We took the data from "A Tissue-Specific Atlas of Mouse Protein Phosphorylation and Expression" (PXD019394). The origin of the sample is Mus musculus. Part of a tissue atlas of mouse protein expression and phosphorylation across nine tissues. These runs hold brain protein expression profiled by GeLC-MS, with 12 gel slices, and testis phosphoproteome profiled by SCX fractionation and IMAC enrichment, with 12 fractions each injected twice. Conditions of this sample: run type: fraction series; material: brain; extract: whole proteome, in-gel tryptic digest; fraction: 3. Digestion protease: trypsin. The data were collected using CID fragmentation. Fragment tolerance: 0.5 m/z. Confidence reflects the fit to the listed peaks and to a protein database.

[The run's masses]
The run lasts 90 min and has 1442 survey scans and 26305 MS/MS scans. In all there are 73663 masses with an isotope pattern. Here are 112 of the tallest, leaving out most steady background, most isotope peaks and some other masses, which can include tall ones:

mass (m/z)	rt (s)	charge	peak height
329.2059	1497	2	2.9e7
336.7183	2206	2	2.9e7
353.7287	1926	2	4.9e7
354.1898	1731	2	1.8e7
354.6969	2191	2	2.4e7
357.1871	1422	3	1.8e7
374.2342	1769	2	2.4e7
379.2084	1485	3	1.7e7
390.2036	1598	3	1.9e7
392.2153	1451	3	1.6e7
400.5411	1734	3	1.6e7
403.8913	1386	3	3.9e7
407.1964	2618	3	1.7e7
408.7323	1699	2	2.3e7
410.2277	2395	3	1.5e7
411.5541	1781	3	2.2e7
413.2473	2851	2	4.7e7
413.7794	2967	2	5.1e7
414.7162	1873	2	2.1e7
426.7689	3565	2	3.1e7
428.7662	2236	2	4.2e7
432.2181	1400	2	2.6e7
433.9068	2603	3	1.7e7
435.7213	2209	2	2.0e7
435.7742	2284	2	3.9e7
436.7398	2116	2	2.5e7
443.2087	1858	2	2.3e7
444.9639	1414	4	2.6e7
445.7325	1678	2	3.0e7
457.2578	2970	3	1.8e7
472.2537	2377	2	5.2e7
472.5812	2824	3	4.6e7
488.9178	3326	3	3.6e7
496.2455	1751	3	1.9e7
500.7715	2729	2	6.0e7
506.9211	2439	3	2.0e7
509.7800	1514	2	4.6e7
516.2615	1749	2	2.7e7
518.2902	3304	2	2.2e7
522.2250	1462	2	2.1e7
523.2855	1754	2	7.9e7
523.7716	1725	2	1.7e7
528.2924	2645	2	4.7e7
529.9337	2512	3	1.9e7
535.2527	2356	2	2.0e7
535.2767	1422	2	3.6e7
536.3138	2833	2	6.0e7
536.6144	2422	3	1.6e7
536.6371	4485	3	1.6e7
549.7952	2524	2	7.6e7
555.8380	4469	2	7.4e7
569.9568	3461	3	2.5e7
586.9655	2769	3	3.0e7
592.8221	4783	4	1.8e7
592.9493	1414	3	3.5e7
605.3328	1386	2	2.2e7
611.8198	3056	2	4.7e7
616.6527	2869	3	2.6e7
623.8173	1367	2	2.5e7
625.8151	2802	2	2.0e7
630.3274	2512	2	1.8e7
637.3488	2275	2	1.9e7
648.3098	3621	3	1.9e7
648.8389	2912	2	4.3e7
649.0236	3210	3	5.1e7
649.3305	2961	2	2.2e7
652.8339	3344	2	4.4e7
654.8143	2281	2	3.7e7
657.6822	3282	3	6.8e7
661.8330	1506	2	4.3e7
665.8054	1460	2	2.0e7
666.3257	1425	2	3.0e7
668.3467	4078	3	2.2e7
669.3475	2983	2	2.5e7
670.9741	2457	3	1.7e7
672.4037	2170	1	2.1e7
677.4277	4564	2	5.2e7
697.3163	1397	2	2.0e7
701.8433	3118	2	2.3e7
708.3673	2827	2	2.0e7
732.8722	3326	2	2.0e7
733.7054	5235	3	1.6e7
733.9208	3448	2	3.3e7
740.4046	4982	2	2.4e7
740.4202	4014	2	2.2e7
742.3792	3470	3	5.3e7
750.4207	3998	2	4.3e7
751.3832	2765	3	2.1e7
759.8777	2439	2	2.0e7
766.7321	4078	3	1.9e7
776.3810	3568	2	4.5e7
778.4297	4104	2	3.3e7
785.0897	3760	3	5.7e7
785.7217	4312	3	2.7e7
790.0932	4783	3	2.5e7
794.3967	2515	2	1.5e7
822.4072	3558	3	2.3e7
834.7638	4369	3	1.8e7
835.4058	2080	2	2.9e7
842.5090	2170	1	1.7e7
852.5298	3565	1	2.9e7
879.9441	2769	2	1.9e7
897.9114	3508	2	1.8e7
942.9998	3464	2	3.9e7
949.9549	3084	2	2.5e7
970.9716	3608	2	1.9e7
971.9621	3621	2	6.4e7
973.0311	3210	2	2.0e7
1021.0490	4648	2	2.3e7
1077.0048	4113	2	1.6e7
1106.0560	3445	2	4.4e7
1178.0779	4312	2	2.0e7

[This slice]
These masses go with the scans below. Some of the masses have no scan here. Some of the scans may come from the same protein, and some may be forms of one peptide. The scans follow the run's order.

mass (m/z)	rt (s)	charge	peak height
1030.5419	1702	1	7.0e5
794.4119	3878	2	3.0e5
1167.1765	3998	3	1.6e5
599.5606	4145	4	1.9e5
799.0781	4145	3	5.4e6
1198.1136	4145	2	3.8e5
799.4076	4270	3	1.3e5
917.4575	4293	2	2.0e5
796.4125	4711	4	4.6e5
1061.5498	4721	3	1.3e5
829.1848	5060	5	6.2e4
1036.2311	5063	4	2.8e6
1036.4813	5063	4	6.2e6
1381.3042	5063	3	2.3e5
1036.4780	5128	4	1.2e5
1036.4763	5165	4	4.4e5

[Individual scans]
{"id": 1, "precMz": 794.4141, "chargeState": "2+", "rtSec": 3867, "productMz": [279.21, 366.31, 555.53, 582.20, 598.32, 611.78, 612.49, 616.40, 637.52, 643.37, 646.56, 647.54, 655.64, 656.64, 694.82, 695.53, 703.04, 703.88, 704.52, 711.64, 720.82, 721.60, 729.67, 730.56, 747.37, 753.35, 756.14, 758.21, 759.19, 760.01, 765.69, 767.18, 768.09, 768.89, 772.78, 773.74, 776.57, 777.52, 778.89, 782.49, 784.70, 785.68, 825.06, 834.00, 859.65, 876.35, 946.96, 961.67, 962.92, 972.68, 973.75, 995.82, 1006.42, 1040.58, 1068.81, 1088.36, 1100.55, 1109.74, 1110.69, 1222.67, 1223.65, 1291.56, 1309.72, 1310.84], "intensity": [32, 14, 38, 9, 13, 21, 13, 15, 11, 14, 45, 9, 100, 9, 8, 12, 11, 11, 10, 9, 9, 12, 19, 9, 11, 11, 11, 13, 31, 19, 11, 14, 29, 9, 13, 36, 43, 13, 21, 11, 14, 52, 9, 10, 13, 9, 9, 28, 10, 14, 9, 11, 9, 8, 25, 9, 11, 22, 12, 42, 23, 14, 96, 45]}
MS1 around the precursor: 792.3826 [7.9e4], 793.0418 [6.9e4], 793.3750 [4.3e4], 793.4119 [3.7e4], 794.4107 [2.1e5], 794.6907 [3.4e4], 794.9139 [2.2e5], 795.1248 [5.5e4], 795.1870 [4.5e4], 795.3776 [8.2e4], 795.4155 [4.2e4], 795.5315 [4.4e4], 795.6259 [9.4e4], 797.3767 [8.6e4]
Identified fragments: 279.21 (y2 +PY); 366.31 (y3 +S); 616.40 (y5 +HL); 729.67 (y6 +L); 1100.55 (y10); 859.65 (b9); 972.68 (b10 +L); 1109.74 (b11 +H); 555.53 (b11++); 1222.67 (b12 +L); 1309.72 (b13 +S); 655.64 (b13++); 598.32 (y5-H2O); 785.68 (precursor-H2O++); 730.56 (y6 isotope); 973.75 (b10 isotope); 1110.69 (b11 isotope); 1223.65 (b12 isotope); 1310.84 (b13 isotope)
Possible sequences:
1) FPGSVNSAVLHLSPY: confident, 99%
From: Neurofascin (Nfasc, Q810U3)

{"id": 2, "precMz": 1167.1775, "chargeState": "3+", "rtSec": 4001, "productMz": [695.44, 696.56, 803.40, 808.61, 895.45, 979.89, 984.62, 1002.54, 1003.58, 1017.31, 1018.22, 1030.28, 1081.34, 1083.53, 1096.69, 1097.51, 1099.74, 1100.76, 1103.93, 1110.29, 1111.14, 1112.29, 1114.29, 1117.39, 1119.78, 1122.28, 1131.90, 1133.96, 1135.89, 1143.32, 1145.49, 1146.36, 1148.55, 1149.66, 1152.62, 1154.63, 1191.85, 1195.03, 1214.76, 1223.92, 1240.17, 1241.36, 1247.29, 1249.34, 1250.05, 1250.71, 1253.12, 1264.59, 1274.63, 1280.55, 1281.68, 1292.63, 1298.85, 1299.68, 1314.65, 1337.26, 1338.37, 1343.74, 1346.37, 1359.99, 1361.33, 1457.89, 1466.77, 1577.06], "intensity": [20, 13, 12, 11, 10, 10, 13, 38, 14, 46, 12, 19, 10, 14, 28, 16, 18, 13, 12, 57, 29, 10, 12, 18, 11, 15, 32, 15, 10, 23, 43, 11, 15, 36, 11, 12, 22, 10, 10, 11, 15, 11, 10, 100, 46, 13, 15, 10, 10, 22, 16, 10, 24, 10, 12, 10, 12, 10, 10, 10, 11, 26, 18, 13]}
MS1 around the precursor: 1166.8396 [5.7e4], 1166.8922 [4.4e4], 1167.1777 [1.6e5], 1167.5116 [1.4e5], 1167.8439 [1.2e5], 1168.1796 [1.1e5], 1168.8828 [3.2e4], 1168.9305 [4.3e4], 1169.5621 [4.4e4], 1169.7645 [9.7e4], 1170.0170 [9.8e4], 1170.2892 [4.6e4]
Identified fragments: 695.44 (y6); 808.61 (y7 +I); 1099.74 (y10 +GSF); 1214.76 (y11 +D); 1343.74 (y12 +E); 1457.89 (y13 +N); 895.45 (y16++ +GQF); 1017.31 (y19++ +GGE); 1110.29 (y21++ +GE); 1249.34 (y23++ +DY); 1298.85 (y24++ +V); 1002.54 (b9); 1117.39 (b10 +D); 1280.55 (b11 +Y); 1466.77 (b13 +GE); 1143.32 (b21++); 1577.06 (b29++); 1191.85 (y22++ or b22-H2O++); 1346.37 (b25++ or y25-H2O++); 1003.58 (b9 isotope); 1100.76 (y10 isotope); 1281.68 (b11 isotope)
Possible sequences:
1) QQESDDSLVDYGEGGEGQFNEDGSFIGQYTVK at M+1: tentative, 60%
2) QQESDDSLVDYGEGGEGQFN[Deamidated]EDGSFIGQYTVK: doubtful, 15%
3) QQESDDSLVDYGEGGEGQ[Deamidated]FNEDGSFIGQYTVK: doubtful, 5%
From: Neurofascin (Nfasc, Q810U3)

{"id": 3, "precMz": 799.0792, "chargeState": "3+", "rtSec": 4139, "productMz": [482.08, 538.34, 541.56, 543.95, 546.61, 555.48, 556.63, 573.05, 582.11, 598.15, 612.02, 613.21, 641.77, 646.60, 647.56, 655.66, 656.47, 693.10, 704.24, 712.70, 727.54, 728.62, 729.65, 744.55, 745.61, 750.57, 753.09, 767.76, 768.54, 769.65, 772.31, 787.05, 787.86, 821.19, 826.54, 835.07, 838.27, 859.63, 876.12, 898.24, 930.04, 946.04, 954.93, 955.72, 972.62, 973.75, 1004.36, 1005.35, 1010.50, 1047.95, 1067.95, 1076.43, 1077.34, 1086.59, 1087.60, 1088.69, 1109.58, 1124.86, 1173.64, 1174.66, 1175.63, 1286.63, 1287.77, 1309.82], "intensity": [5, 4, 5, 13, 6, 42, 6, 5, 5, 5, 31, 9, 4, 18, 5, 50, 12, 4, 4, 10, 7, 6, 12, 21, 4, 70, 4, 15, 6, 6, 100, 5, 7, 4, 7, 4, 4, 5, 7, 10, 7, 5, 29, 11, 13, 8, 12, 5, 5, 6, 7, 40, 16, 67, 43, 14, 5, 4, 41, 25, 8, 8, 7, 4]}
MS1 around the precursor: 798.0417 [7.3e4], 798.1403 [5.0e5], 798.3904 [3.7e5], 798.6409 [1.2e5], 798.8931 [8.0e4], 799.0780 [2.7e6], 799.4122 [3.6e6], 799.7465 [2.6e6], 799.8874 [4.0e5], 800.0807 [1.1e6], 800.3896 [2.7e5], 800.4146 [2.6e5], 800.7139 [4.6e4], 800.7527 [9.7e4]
Relative to scan 1, this peptide measures about 807.40 Da heavier. The peaks in common include that scan's b9, b10, b11, b11++, b13 and b13++. Shifted by that mass: that scan's y2 to 1086.59 (y8 here), y3 to 1173.64 (y9 here).
Identified fragments: 727.54 (y5); 826.54 (y6 +V); 1086.59 (y8 +PY); 543.95 (y8++); 1173.64 (y9 +S); 1286.63 (y10 +L); 712.70 (y11++ +H); 954.93 (y16++); 1004.36 (y17++ +V); 1076.43 (y19++ +GS); 1124.86 (y20++ +P); 859.63 (b9); 972.62 (b10 +L); 1109.58 (b11 +H); 555.48 (b11++); 612.02 (b12++ +L); 1309.82 (b13 +S); 655.66 (b13++); 835.07 (b16++ +PYV); 646.60 (b13-H2O++); 1087.60 (y8 isotope); 1174.66 (y9 isotope); 1287.77 (y10 isotope)
Possible sequences:
1) FPGSVNSAVLHLSPYVNYQFR: confident, 99%
From: Neurofascin (Nfasc, Q810U3)

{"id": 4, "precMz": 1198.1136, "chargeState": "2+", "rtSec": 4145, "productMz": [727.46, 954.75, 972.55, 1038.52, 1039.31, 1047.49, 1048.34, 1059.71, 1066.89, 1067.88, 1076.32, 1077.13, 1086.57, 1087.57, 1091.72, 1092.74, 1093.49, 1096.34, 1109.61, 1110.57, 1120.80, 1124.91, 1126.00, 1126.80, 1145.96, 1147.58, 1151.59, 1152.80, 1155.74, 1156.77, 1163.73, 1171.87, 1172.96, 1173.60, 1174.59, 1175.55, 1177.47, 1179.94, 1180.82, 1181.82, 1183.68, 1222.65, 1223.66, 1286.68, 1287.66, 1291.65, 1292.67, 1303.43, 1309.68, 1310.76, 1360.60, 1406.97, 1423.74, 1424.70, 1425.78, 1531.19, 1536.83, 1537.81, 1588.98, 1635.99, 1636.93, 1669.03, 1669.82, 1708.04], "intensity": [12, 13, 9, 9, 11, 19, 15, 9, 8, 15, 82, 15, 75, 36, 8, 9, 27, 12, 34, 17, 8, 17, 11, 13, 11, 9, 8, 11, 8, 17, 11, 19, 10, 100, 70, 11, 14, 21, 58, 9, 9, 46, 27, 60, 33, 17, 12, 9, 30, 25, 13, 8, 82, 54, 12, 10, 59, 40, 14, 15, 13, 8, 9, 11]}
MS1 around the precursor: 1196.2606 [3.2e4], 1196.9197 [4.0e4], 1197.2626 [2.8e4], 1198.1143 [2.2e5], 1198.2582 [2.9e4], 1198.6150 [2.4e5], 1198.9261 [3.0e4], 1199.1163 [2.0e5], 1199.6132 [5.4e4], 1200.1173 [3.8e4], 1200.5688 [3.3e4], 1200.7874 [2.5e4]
The same neutral mass as scan 3, at another charge and at about the same time. Recurring here: that scan's b11, b13, y5, y8, y9, y10, y16++ and y19++.
Identified fragments: 727.46 (y5); 1086.57 (y8 +PYV); 1173.60 (y9 +S); 1286.68 (y10 +L); 1423.74 (y11 +H); 1536.83 (y12 +L); 1635.99 (y13 +V); 954.75 (y16++ +NSA); 1076.32 (y19++ +GSV); 972.55 (b10); 1109.61 (b11 +H); 1222.65 (b12 +L); 1309.68 (b13 +S); 1669.03 (b16 +PYV); 1155.74 (y9-H2O); 1291.65 (b13-H2O); 1087.57 (y8 isotope); 1110.57 (b11 isotope); 1174.59 (y9 isotope); 1223.66 (b12 isotope); 1287.66 (y10 isotope); 1310.76 (b13 isotope); 1424.70 (y11 isotope); 1537.81 (y12 isotope); 1636.93 (y13 isotope)
Possible sequences:
1) FPGSVNSAVLHLSPYVNYQFR: confident, 99%
From: Neurofascin (Nfasc, Q810U3)

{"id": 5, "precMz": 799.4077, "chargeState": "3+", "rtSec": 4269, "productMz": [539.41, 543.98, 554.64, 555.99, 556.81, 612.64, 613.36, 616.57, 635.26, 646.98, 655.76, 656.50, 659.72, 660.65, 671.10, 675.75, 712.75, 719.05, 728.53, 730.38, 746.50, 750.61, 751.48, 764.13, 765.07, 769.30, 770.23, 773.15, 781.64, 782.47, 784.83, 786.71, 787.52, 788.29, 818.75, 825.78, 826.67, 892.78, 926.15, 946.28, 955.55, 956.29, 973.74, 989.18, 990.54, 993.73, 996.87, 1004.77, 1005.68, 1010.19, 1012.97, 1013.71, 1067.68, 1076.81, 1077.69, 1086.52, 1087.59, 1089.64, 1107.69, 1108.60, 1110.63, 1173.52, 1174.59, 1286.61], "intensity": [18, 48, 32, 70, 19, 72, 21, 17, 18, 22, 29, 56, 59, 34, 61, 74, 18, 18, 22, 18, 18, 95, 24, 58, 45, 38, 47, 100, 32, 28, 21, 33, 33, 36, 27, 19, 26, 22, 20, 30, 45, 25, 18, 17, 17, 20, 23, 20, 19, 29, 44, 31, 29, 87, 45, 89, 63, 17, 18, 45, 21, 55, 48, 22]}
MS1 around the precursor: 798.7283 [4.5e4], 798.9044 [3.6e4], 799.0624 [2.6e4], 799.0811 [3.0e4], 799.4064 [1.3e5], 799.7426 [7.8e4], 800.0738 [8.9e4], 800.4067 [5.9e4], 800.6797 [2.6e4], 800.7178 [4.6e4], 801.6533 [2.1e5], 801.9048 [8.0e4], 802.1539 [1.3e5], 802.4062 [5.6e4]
Identified fragments: 613.36 (y4); 1086.52 (y8); 1173.52 (y9 +S); 1286.61 (y10 +L); 769.30 (y12++ +LH); 818.75 (y13++ +V); 1004.77 (y17++); 1076.81 (y19++ +GS); 750.61 (y20+++ +P); 1110.63 (b11); 555.99 (b11++); 612.64 (b12++ +L); 655.76 (b13++ +S); 892.78 (b17++); 646.98 (b13-H2O++); 826.67 (b16-H2O++ or y6); 1087.59 (y8 isotope); 1174.59 (y9 isotope)
Possible sequences:
1) FPGSVN[Deamidated]SAVLHLSPYVNYQFR: tentative, 45%
2) FPGSVNSAVLHLSPYVN[Deamidated]YQFR: doubtful, 20%
From: Neurofascin (Nfasc, Q810U3), if the peptide is right

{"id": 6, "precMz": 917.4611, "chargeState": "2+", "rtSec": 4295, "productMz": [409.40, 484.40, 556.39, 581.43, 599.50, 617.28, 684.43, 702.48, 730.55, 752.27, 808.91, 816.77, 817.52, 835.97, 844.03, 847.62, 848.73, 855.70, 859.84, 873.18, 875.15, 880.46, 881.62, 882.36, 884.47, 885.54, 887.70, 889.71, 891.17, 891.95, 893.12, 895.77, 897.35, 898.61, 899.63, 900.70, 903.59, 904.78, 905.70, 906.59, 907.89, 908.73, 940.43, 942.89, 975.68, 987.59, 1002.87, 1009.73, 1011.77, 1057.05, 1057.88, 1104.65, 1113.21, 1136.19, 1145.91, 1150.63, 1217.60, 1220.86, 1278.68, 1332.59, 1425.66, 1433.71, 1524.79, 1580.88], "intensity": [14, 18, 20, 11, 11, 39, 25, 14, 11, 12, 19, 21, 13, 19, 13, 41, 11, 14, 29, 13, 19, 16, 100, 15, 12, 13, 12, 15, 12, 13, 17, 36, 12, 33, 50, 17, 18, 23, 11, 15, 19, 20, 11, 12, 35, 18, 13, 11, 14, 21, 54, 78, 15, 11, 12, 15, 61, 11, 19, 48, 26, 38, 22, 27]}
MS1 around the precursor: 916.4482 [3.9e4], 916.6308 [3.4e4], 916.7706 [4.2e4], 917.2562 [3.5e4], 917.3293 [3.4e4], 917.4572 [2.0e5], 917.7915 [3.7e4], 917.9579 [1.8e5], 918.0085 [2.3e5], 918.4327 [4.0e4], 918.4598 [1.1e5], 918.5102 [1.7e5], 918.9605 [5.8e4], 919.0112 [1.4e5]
Identified fragments: nothing assigned
Possible sequences: no peptide assigned

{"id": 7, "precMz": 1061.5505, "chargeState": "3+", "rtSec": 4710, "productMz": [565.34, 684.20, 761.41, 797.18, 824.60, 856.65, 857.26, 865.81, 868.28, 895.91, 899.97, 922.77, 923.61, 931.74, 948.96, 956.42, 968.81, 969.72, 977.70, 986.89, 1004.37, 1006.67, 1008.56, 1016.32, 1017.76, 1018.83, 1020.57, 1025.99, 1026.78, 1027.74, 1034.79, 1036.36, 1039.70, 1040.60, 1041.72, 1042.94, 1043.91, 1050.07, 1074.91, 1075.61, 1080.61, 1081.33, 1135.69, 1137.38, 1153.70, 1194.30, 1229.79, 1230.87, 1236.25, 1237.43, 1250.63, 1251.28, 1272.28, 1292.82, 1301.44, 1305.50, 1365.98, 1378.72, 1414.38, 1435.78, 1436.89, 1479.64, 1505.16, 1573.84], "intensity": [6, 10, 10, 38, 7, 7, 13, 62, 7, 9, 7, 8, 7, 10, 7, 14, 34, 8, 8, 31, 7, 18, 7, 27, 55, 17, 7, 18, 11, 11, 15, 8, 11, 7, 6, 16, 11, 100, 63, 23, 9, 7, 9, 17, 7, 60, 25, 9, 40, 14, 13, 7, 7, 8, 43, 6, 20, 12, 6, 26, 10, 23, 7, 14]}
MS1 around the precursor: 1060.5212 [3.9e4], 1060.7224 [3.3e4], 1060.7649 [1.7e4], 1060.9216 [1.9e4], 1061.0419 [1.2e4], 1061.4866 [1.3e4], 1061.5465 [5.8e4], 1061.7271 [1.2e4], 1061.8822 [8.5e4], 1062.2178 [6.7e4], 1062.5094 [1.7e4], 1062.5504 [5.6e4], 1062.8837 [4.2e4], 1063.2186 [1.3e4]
Identified fragments: 1017.76 (y9); 1229.79 (y11 +PN[Deamidated]); 684.20 (y12++ +H); 797.18 (y14++ +PE); 865.81 (y15++ +H); 1016.32 (y17++ +WD); 1080.61 (y18++ +E); 1137.38 (y19++ +L); 1194.30 (y20++ +N); 1250.63 (y21++ +I); 1301.44 (y22++ +T); 1365.98 (y23++ +E); 1479.64 (y25++ +NL); 986.89 (y25+++); 977.70 (b16++); 1025.99 (b17++ +P); 1505.16 (b26++); 856.65 (y15-H2O++); 565.34 (b5-NH3); 1135.69 (b10-NH3); 1435.78 (b12-H2O); 899.97 (b15-H2O++); 1018.83 (y9 isotope); 1230.87 (y11 isotope); 1436.89 (b12-H2O isotope)
Possible sequences:
1) QPNLETINLEWDHPEHPN[Deamidated]GILIGYILR: fairly confident, 90%
From: Neurofascin (Nfasc, Q810U3)

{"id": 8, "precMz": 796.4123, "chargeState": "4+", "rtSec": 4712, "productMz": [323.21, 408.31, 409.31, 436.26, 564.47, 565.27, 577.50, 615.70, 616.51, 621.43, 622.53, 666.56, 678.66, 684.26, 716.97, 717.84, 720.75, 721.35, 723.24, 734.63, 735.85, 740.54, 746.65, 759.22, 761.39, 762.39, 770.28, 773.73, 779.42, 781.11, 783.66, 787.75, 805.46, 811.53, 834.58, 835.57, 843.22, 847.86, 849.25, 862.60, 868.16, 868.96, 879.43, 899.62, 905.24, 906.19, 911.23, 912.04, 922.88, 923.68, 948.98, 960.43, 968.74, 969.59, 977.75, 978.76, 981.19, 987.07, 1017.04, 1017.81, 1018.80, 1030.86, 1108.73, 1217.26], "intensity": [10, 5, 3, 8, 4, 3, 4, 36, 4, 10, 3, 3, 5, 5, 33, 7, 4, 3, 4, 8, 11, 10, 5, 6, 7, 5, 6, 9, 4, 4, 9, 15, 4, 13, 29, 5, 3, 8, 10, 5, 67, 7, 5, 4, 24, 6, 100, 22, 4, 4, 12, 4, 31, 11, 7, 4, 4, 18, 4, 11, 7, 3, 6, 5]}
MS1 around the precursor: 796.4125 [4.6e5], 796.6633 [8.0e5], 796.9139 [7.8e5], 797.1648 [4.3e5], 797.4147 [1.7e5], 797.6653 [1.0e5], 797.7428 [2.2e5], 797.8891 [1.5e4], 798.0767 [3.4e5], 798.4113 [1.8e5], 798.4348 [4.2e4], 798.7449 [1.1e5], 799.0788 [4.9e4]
Identified fragments: 621.43 (y5); 734.63 (y6 +I); 847.86 (y7 +L); 1017.81 (y9 +GI); 834.58 (y21+++); 868.16 (y22+++ +T); 911.23 (y23+++ +E); 948.98 (y24+++ +L); 977.75 (b16++); 323.21 (b3-NH3); 436.26 (b4-NH3); 968.74 (b16-H2O++); 615.70 (y11++ or y16+++); 622.53 (y5 isotope); 1018.80 (y9 isotope)
Possible sequences:
1) QPNLETINLEWDHPEHPN[Deamidated]GILIGYILR: leaning, 80%
From: Neurofascin (Nfasc, Q810U3), if the peptide is right

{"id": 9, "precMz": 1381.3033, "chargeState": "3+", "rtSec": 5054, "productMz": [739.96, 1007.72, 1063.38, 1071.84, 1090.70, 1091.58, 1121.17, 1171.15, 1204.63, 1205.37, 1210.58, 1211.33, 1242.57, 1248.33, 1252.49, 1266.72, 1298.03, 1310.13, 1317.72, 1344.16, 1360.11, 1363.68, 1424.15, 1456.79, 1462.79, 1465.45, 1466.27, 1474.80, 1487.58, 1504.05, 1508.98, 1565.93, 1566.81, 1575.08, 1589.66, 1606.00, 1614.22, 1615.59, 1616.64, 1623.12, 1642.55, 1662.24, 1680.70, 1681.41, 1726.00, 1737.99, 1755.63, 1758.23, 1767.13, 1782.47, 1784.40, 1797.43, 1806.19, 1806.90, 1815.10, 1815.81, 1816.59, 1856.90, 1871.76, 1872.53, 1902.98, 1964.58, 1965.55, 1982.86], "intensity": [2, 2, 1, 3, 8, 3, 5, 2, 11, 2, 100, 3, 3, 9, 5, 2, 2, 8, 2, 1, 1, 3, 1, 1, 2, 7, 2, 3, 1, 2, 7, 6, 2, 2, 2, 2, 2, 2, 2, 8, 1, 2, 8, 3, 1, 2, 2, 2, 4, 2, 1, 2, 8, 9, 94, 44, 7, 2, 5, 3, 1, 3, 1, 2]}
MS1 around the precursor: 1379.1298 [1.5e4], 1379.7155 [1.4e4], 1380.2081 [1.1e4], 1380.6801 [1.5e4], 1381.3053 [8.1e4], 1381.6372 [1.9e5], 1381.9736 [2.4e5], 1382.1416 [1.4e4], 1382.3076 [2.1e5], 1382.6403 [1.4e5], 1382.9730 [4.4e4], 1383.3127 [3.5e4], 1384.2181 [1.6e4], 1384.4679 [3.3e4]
Identified fragments: 1090.70 (y9); 1007.72 (y16++); 1071.84 (y17++ +Q); 1121.17 (y18++ +V); 1465.45 (y24++); 1508.98 (y25++ +S); 1565.93 (y26++ +N); 1623.12 (y27++ +N); 1210.58 (y31+++); 1248.33 (y32+++ +I); 1964.58 (y33++ +W); 1204.63 (y31-H2O+++ or y31-NH3+++); 1815.10 (y31++ or b31++); 1091.58 (y9 isotope)
Possible sequences:
1) LTWIPGDDNNSPITDYVVQFEEDQFQPGVWHDHSR: confident, 99%
From: Neurofascin (Nfasc, Q810U3)

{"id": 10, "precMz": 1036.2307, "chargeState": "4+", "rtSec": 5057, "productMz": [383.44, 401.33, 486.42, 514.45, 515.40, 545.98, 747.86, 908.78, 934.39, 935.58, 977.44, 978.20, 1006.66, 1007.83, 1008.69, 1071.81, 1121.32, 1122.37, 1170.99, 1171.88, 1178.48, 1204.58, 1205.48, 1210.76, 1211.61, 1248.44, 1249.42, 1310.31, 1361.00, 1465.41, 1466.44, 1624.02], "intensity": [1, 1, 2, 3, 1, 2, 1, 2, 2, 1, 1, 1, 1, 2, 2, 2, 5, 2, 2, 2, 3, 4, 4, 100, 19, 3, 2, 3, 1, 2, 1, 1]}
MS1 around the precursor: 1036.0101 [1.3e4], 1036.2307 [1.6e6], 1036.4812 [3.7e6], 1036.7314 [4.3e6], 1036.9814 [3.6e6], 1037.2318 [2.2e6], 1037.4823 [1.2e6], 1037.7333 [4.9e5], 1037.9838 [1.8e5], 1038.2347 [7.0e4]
Identified fragments: 934.39 (y15++); 1007.83 (y16++ +F); 1121.32 (y18++ +VQ); 401.33 (b3 +LTW)
Possible sequences:
1) LTWIPGDDNNSPITDYVVQFEEDQFQPGVWHDHSR: fairly confident, 90%
From: Neurofascin (Nfasc, Q810U3)

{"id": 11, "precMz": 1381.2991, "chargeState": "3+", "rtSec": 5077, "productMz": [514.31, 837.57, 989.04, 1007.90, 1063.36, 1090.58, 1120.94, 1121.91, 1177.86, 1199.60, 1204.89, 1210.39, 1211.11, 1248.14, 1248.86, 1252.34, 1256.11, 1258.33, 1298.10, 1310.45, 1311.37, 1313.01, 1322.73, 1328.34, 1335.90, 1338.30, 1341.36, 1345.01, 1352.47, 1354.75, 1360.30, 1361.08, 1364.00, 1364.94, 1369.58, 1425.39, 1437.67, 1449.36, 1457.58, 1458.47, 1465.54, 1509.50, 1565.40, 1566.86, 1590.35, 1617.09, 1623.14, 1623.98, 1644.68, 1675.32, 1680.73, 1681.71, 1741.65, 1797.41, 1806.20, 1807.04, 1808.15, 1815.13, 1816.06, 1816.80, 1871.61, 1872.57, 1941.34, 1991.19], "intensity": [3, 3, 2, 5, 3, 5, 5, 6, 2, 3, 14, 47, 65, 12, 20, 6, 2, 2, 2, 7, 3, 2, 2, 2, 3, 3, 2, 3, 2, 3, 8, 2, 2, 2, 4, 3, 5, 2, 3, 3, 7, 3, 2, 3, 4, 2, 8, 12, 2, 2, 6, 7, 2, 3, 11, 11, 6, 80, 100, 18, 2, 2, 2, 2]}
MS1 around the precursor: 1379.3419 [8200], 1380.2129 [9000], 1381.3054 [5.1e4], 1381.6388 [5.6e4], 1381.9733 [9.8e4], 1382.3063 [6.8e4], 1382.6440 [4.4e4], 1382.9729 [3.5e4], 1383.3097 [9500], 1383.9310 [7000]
The same precursor as scan 9 and at about the same time. Shared peaks include scan 9's y9, y31+++ and y32+++.
Identified fragments: 837.57 (y6); 1090.58 (y9 +PGV); 1252.34 (y20++); 1360.30 (y22++ +TD); 1210.39 (y31+++); 1248.14 (y32+++ +I); 1815.13 (b31++ or y31++)
Possible sequences:
1) LTWIPGDDNNSPITDYVVQFEEDQFQPGVWHDHSR: fairly confident, 90%
From: Neurofascin (Nfasc, Q810U3)

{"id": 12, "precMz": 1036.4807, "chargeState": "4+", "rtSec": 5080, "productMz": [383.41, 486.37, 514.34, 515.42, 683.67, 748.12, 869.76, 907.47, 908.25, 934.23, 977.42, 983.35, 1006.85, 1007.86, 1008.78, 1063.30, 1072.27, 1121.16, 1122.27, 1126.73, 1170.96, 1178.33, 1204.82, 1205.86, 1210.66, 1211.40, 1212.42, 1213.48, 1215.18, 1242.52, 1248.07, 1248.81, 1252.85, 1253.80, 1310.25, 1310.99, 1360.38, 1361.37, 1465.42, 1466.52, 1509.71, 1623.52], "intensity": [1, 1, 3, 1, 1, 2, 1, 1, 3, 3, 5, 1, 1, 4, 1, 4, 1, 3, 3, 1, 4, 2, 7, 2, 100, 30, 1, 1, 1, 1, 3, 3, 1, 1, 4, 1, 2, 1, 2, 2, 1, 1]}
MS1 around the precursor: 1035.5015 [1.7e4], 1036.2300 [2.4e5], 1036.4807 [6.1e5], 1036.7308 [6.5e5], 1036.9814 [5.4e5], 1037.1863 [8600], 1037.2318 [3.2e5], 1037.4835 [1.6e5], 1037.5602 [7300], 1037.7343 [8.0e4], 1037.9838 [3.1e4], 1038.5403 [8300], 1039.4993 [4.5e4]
Identified fragments: 1007.86 (y16++); 1170.96 (y19++ +VVQ); 1310.25 (y21++ +DY); 1121.16 (y28+++); 1210.66 (y31+++ +PGD); 1063.30 (y17-H2O++)
Possible sequences:
1) LTWIPGDDNNSPITDYVVQFEEDQFQ[Deamidated]PGVWHDHSR: tentative, 40%
2) LTWIPGDDNNSPITDYVVQFEEDQ[Deamidated]FQPGVWHDHSR: doubtful, 25%
3) LTWIPGDDNNSPITDYVVQFEEDQFQPGVWHDHSR[Deamidated]: doubtful, 5%
4) LTWIPGDDNNSPITDYVVQFEEDQFQPGVWHDHSR at M+1: doubtful, 5%
From: Neurofascin (Nfasc, Q810U3), if the peptide is right

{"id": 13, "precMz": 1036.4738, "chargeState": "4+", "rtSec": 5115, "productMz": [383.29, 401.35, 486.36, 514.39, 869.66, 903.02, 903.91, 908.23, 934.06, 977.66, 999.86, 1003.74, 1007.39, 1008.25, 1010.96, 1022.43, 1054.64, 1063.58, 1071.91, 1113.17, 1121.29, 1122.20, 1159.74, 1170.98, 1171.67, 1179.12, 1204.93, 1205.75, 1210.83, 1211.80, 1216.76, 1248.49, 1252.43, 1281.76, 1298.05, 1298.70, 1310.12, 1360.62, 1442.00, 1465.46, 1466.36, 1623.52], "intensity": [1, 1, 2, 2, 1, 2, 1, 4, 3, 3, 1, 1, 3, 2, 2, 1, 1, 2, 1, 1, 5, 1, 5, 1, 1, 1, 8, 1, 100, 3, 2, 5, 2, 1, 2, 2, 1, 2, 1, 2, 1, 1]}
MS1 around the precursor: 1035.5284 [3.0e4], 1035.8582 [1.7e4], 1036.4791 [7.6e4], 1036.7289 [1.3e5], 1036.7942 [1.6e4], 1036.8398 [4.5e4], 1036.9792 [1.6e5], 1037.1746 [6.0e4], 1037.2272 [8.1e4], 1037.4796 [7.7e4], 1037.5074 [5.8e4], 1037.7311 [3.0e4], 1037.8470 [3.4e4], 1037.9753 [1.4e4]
Against scan 9, the neutral mass is about 0.98 Da heavier. Recurring here: scan 9's y16++, y31+++ and y32+++.
Identified fragments: 934.06 (y15++); 1007.39 (y16++ +F); 1360.62 (y22++); 977.66 (y24+++ +PI); 1210.83 (y31+++); 1248.49 (y32+++ +I)
Possible sequences:
1) LTWIPGDDNNSPITDYVVQ[Deamidated]FEEDQFQPGVWHDHSR: tentative, 50%
2) LTWIPGDDNNSPITDYVVQFEEDQFQ[Deamidated]PGVWHDHSR: doubtful, 15%
3) LTWIPGDDNNSPITDYVVQFEEDQ[Deamidated]FQPGVWHDHSR: doubtful, 15%
From: Neurofascin (Nfasc, Q810U3), if the peptide is right

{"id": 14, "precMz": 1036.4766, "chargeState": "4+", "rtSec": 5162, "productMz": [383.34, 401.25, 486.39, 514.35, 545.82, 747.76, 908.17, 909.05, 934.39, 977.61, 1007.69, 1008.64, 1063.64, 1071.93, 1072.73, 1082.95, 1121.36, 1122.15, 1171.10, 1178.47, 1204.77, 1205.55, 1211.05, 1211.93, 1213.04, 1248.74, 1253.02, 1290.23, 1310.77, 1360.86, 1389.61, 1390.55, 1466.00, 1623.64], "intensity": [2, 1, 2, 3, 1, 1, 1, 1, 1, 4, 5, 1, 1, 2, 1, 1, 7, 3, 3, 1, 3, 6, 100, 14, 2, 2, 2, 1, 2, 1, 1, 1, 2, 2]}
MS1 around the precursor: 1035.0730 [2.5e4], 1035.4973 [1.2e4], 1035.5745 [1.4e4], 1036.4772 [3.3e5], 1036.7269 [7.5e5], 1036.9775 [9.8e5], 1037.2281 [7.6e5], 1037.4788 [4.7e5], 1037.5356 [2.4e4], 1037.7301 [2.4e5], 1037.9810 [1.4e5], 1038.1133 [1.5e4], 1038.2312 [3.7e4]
Identified fragments: 1171.10 (y19++); 977.61 (y24+++); 1204.77 (y31-H2O+++); 486.39 (a4)
Possible sequences:
1) LTWIPGDDNNSPITDYVVQFEEDQ[Deamidated]FQPGVWHDHSR: tentative, 45%
2) LTWIPGDDNNSPITDYVVQFEEDQFQ[Deamidated]PGVWHDHSR: doubtful, 25%
3) LTWIPGDDNNSPITDYVVQ[Deamidated]FEEDQFQPGVWHDHSR: doubtful, 10%
From: Neurofascin (Nfasc, Q810U3), if the peptide is right

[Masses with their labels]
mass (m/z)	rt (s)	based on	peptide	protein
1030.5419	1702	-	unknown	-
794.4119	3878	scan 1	FPGSVNSAVLHLSPY	Nfasc
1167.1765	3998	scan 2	QQESDDSLVDYGEGGEGQFNEDGSFIGQYTVK at M+1 (uncertain)	Nfasc
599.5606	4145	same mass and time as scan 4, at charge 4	FPGSVNSAVLHLSPYVNYQFR	Nfasc
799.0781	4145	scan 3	FPGSVNSAVLHLSPYVNYQFR	Nfasc
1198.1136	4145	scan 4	FPGSVNSAVLHLSPYVNYQFR	Nfasc
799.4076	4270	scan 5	FPGSVN[Deamidated]SAVLHLSPYVNYQFR (only a guess)	Nfasc, if the peptide is right
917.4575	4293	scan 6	unknown	-
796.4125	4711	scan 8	QPNLETINLEWDHPEHPN[Deamidated]GILIGYILR (uncertain)	Nfasc, if the peptide is right
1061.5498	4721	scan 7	QPNLETINLEWDHPEHPN[Deamidated]GILIGYILR	Nfasc
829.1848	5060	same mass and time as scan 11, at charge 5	LTWIPGDDNNSPITDYVVQFEEDQFQPGVWHDHSR	Nfasc
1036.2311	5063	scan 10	LTWIPGDDNNSPITDYVVQFEEDQFQPGVWHDHSR	Nfasc
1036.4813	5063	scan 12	LTWIPGDDNNSPITDYVVQFEEDQFQ[Deamidated]PGVWHDHSR (only a guess)	Nfasc, if the peptide is right
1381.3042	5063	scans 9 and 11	LTWIPGDDNNSPITDYVVQFEEDQFQPGVWHDHSR	Nfasc
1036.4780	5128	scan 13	LTWIPGDDNNSPITDYVVQ[Deamidated]FEEDQFQPGVWHDHSR (uncertain)	Nfasc, if the peptide is right
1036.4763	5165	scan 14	LTWIPGDDNNSPITDYVVQFEEDQ[Deamidated]FQPGVWHDHSR (only a guess)	Nfasc, if the peptide is right

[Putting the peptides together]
- Scans 1, 2, 3, 4, 7, 9, 10 and 11: 5 peptides of Neurofascin (Nfasc, Q810U3). These scans cover residues 646-701, 835-861 and 1184-1215 of its 1240 residues. Scans 5, 8, 12, 13 and 14 may belong here too.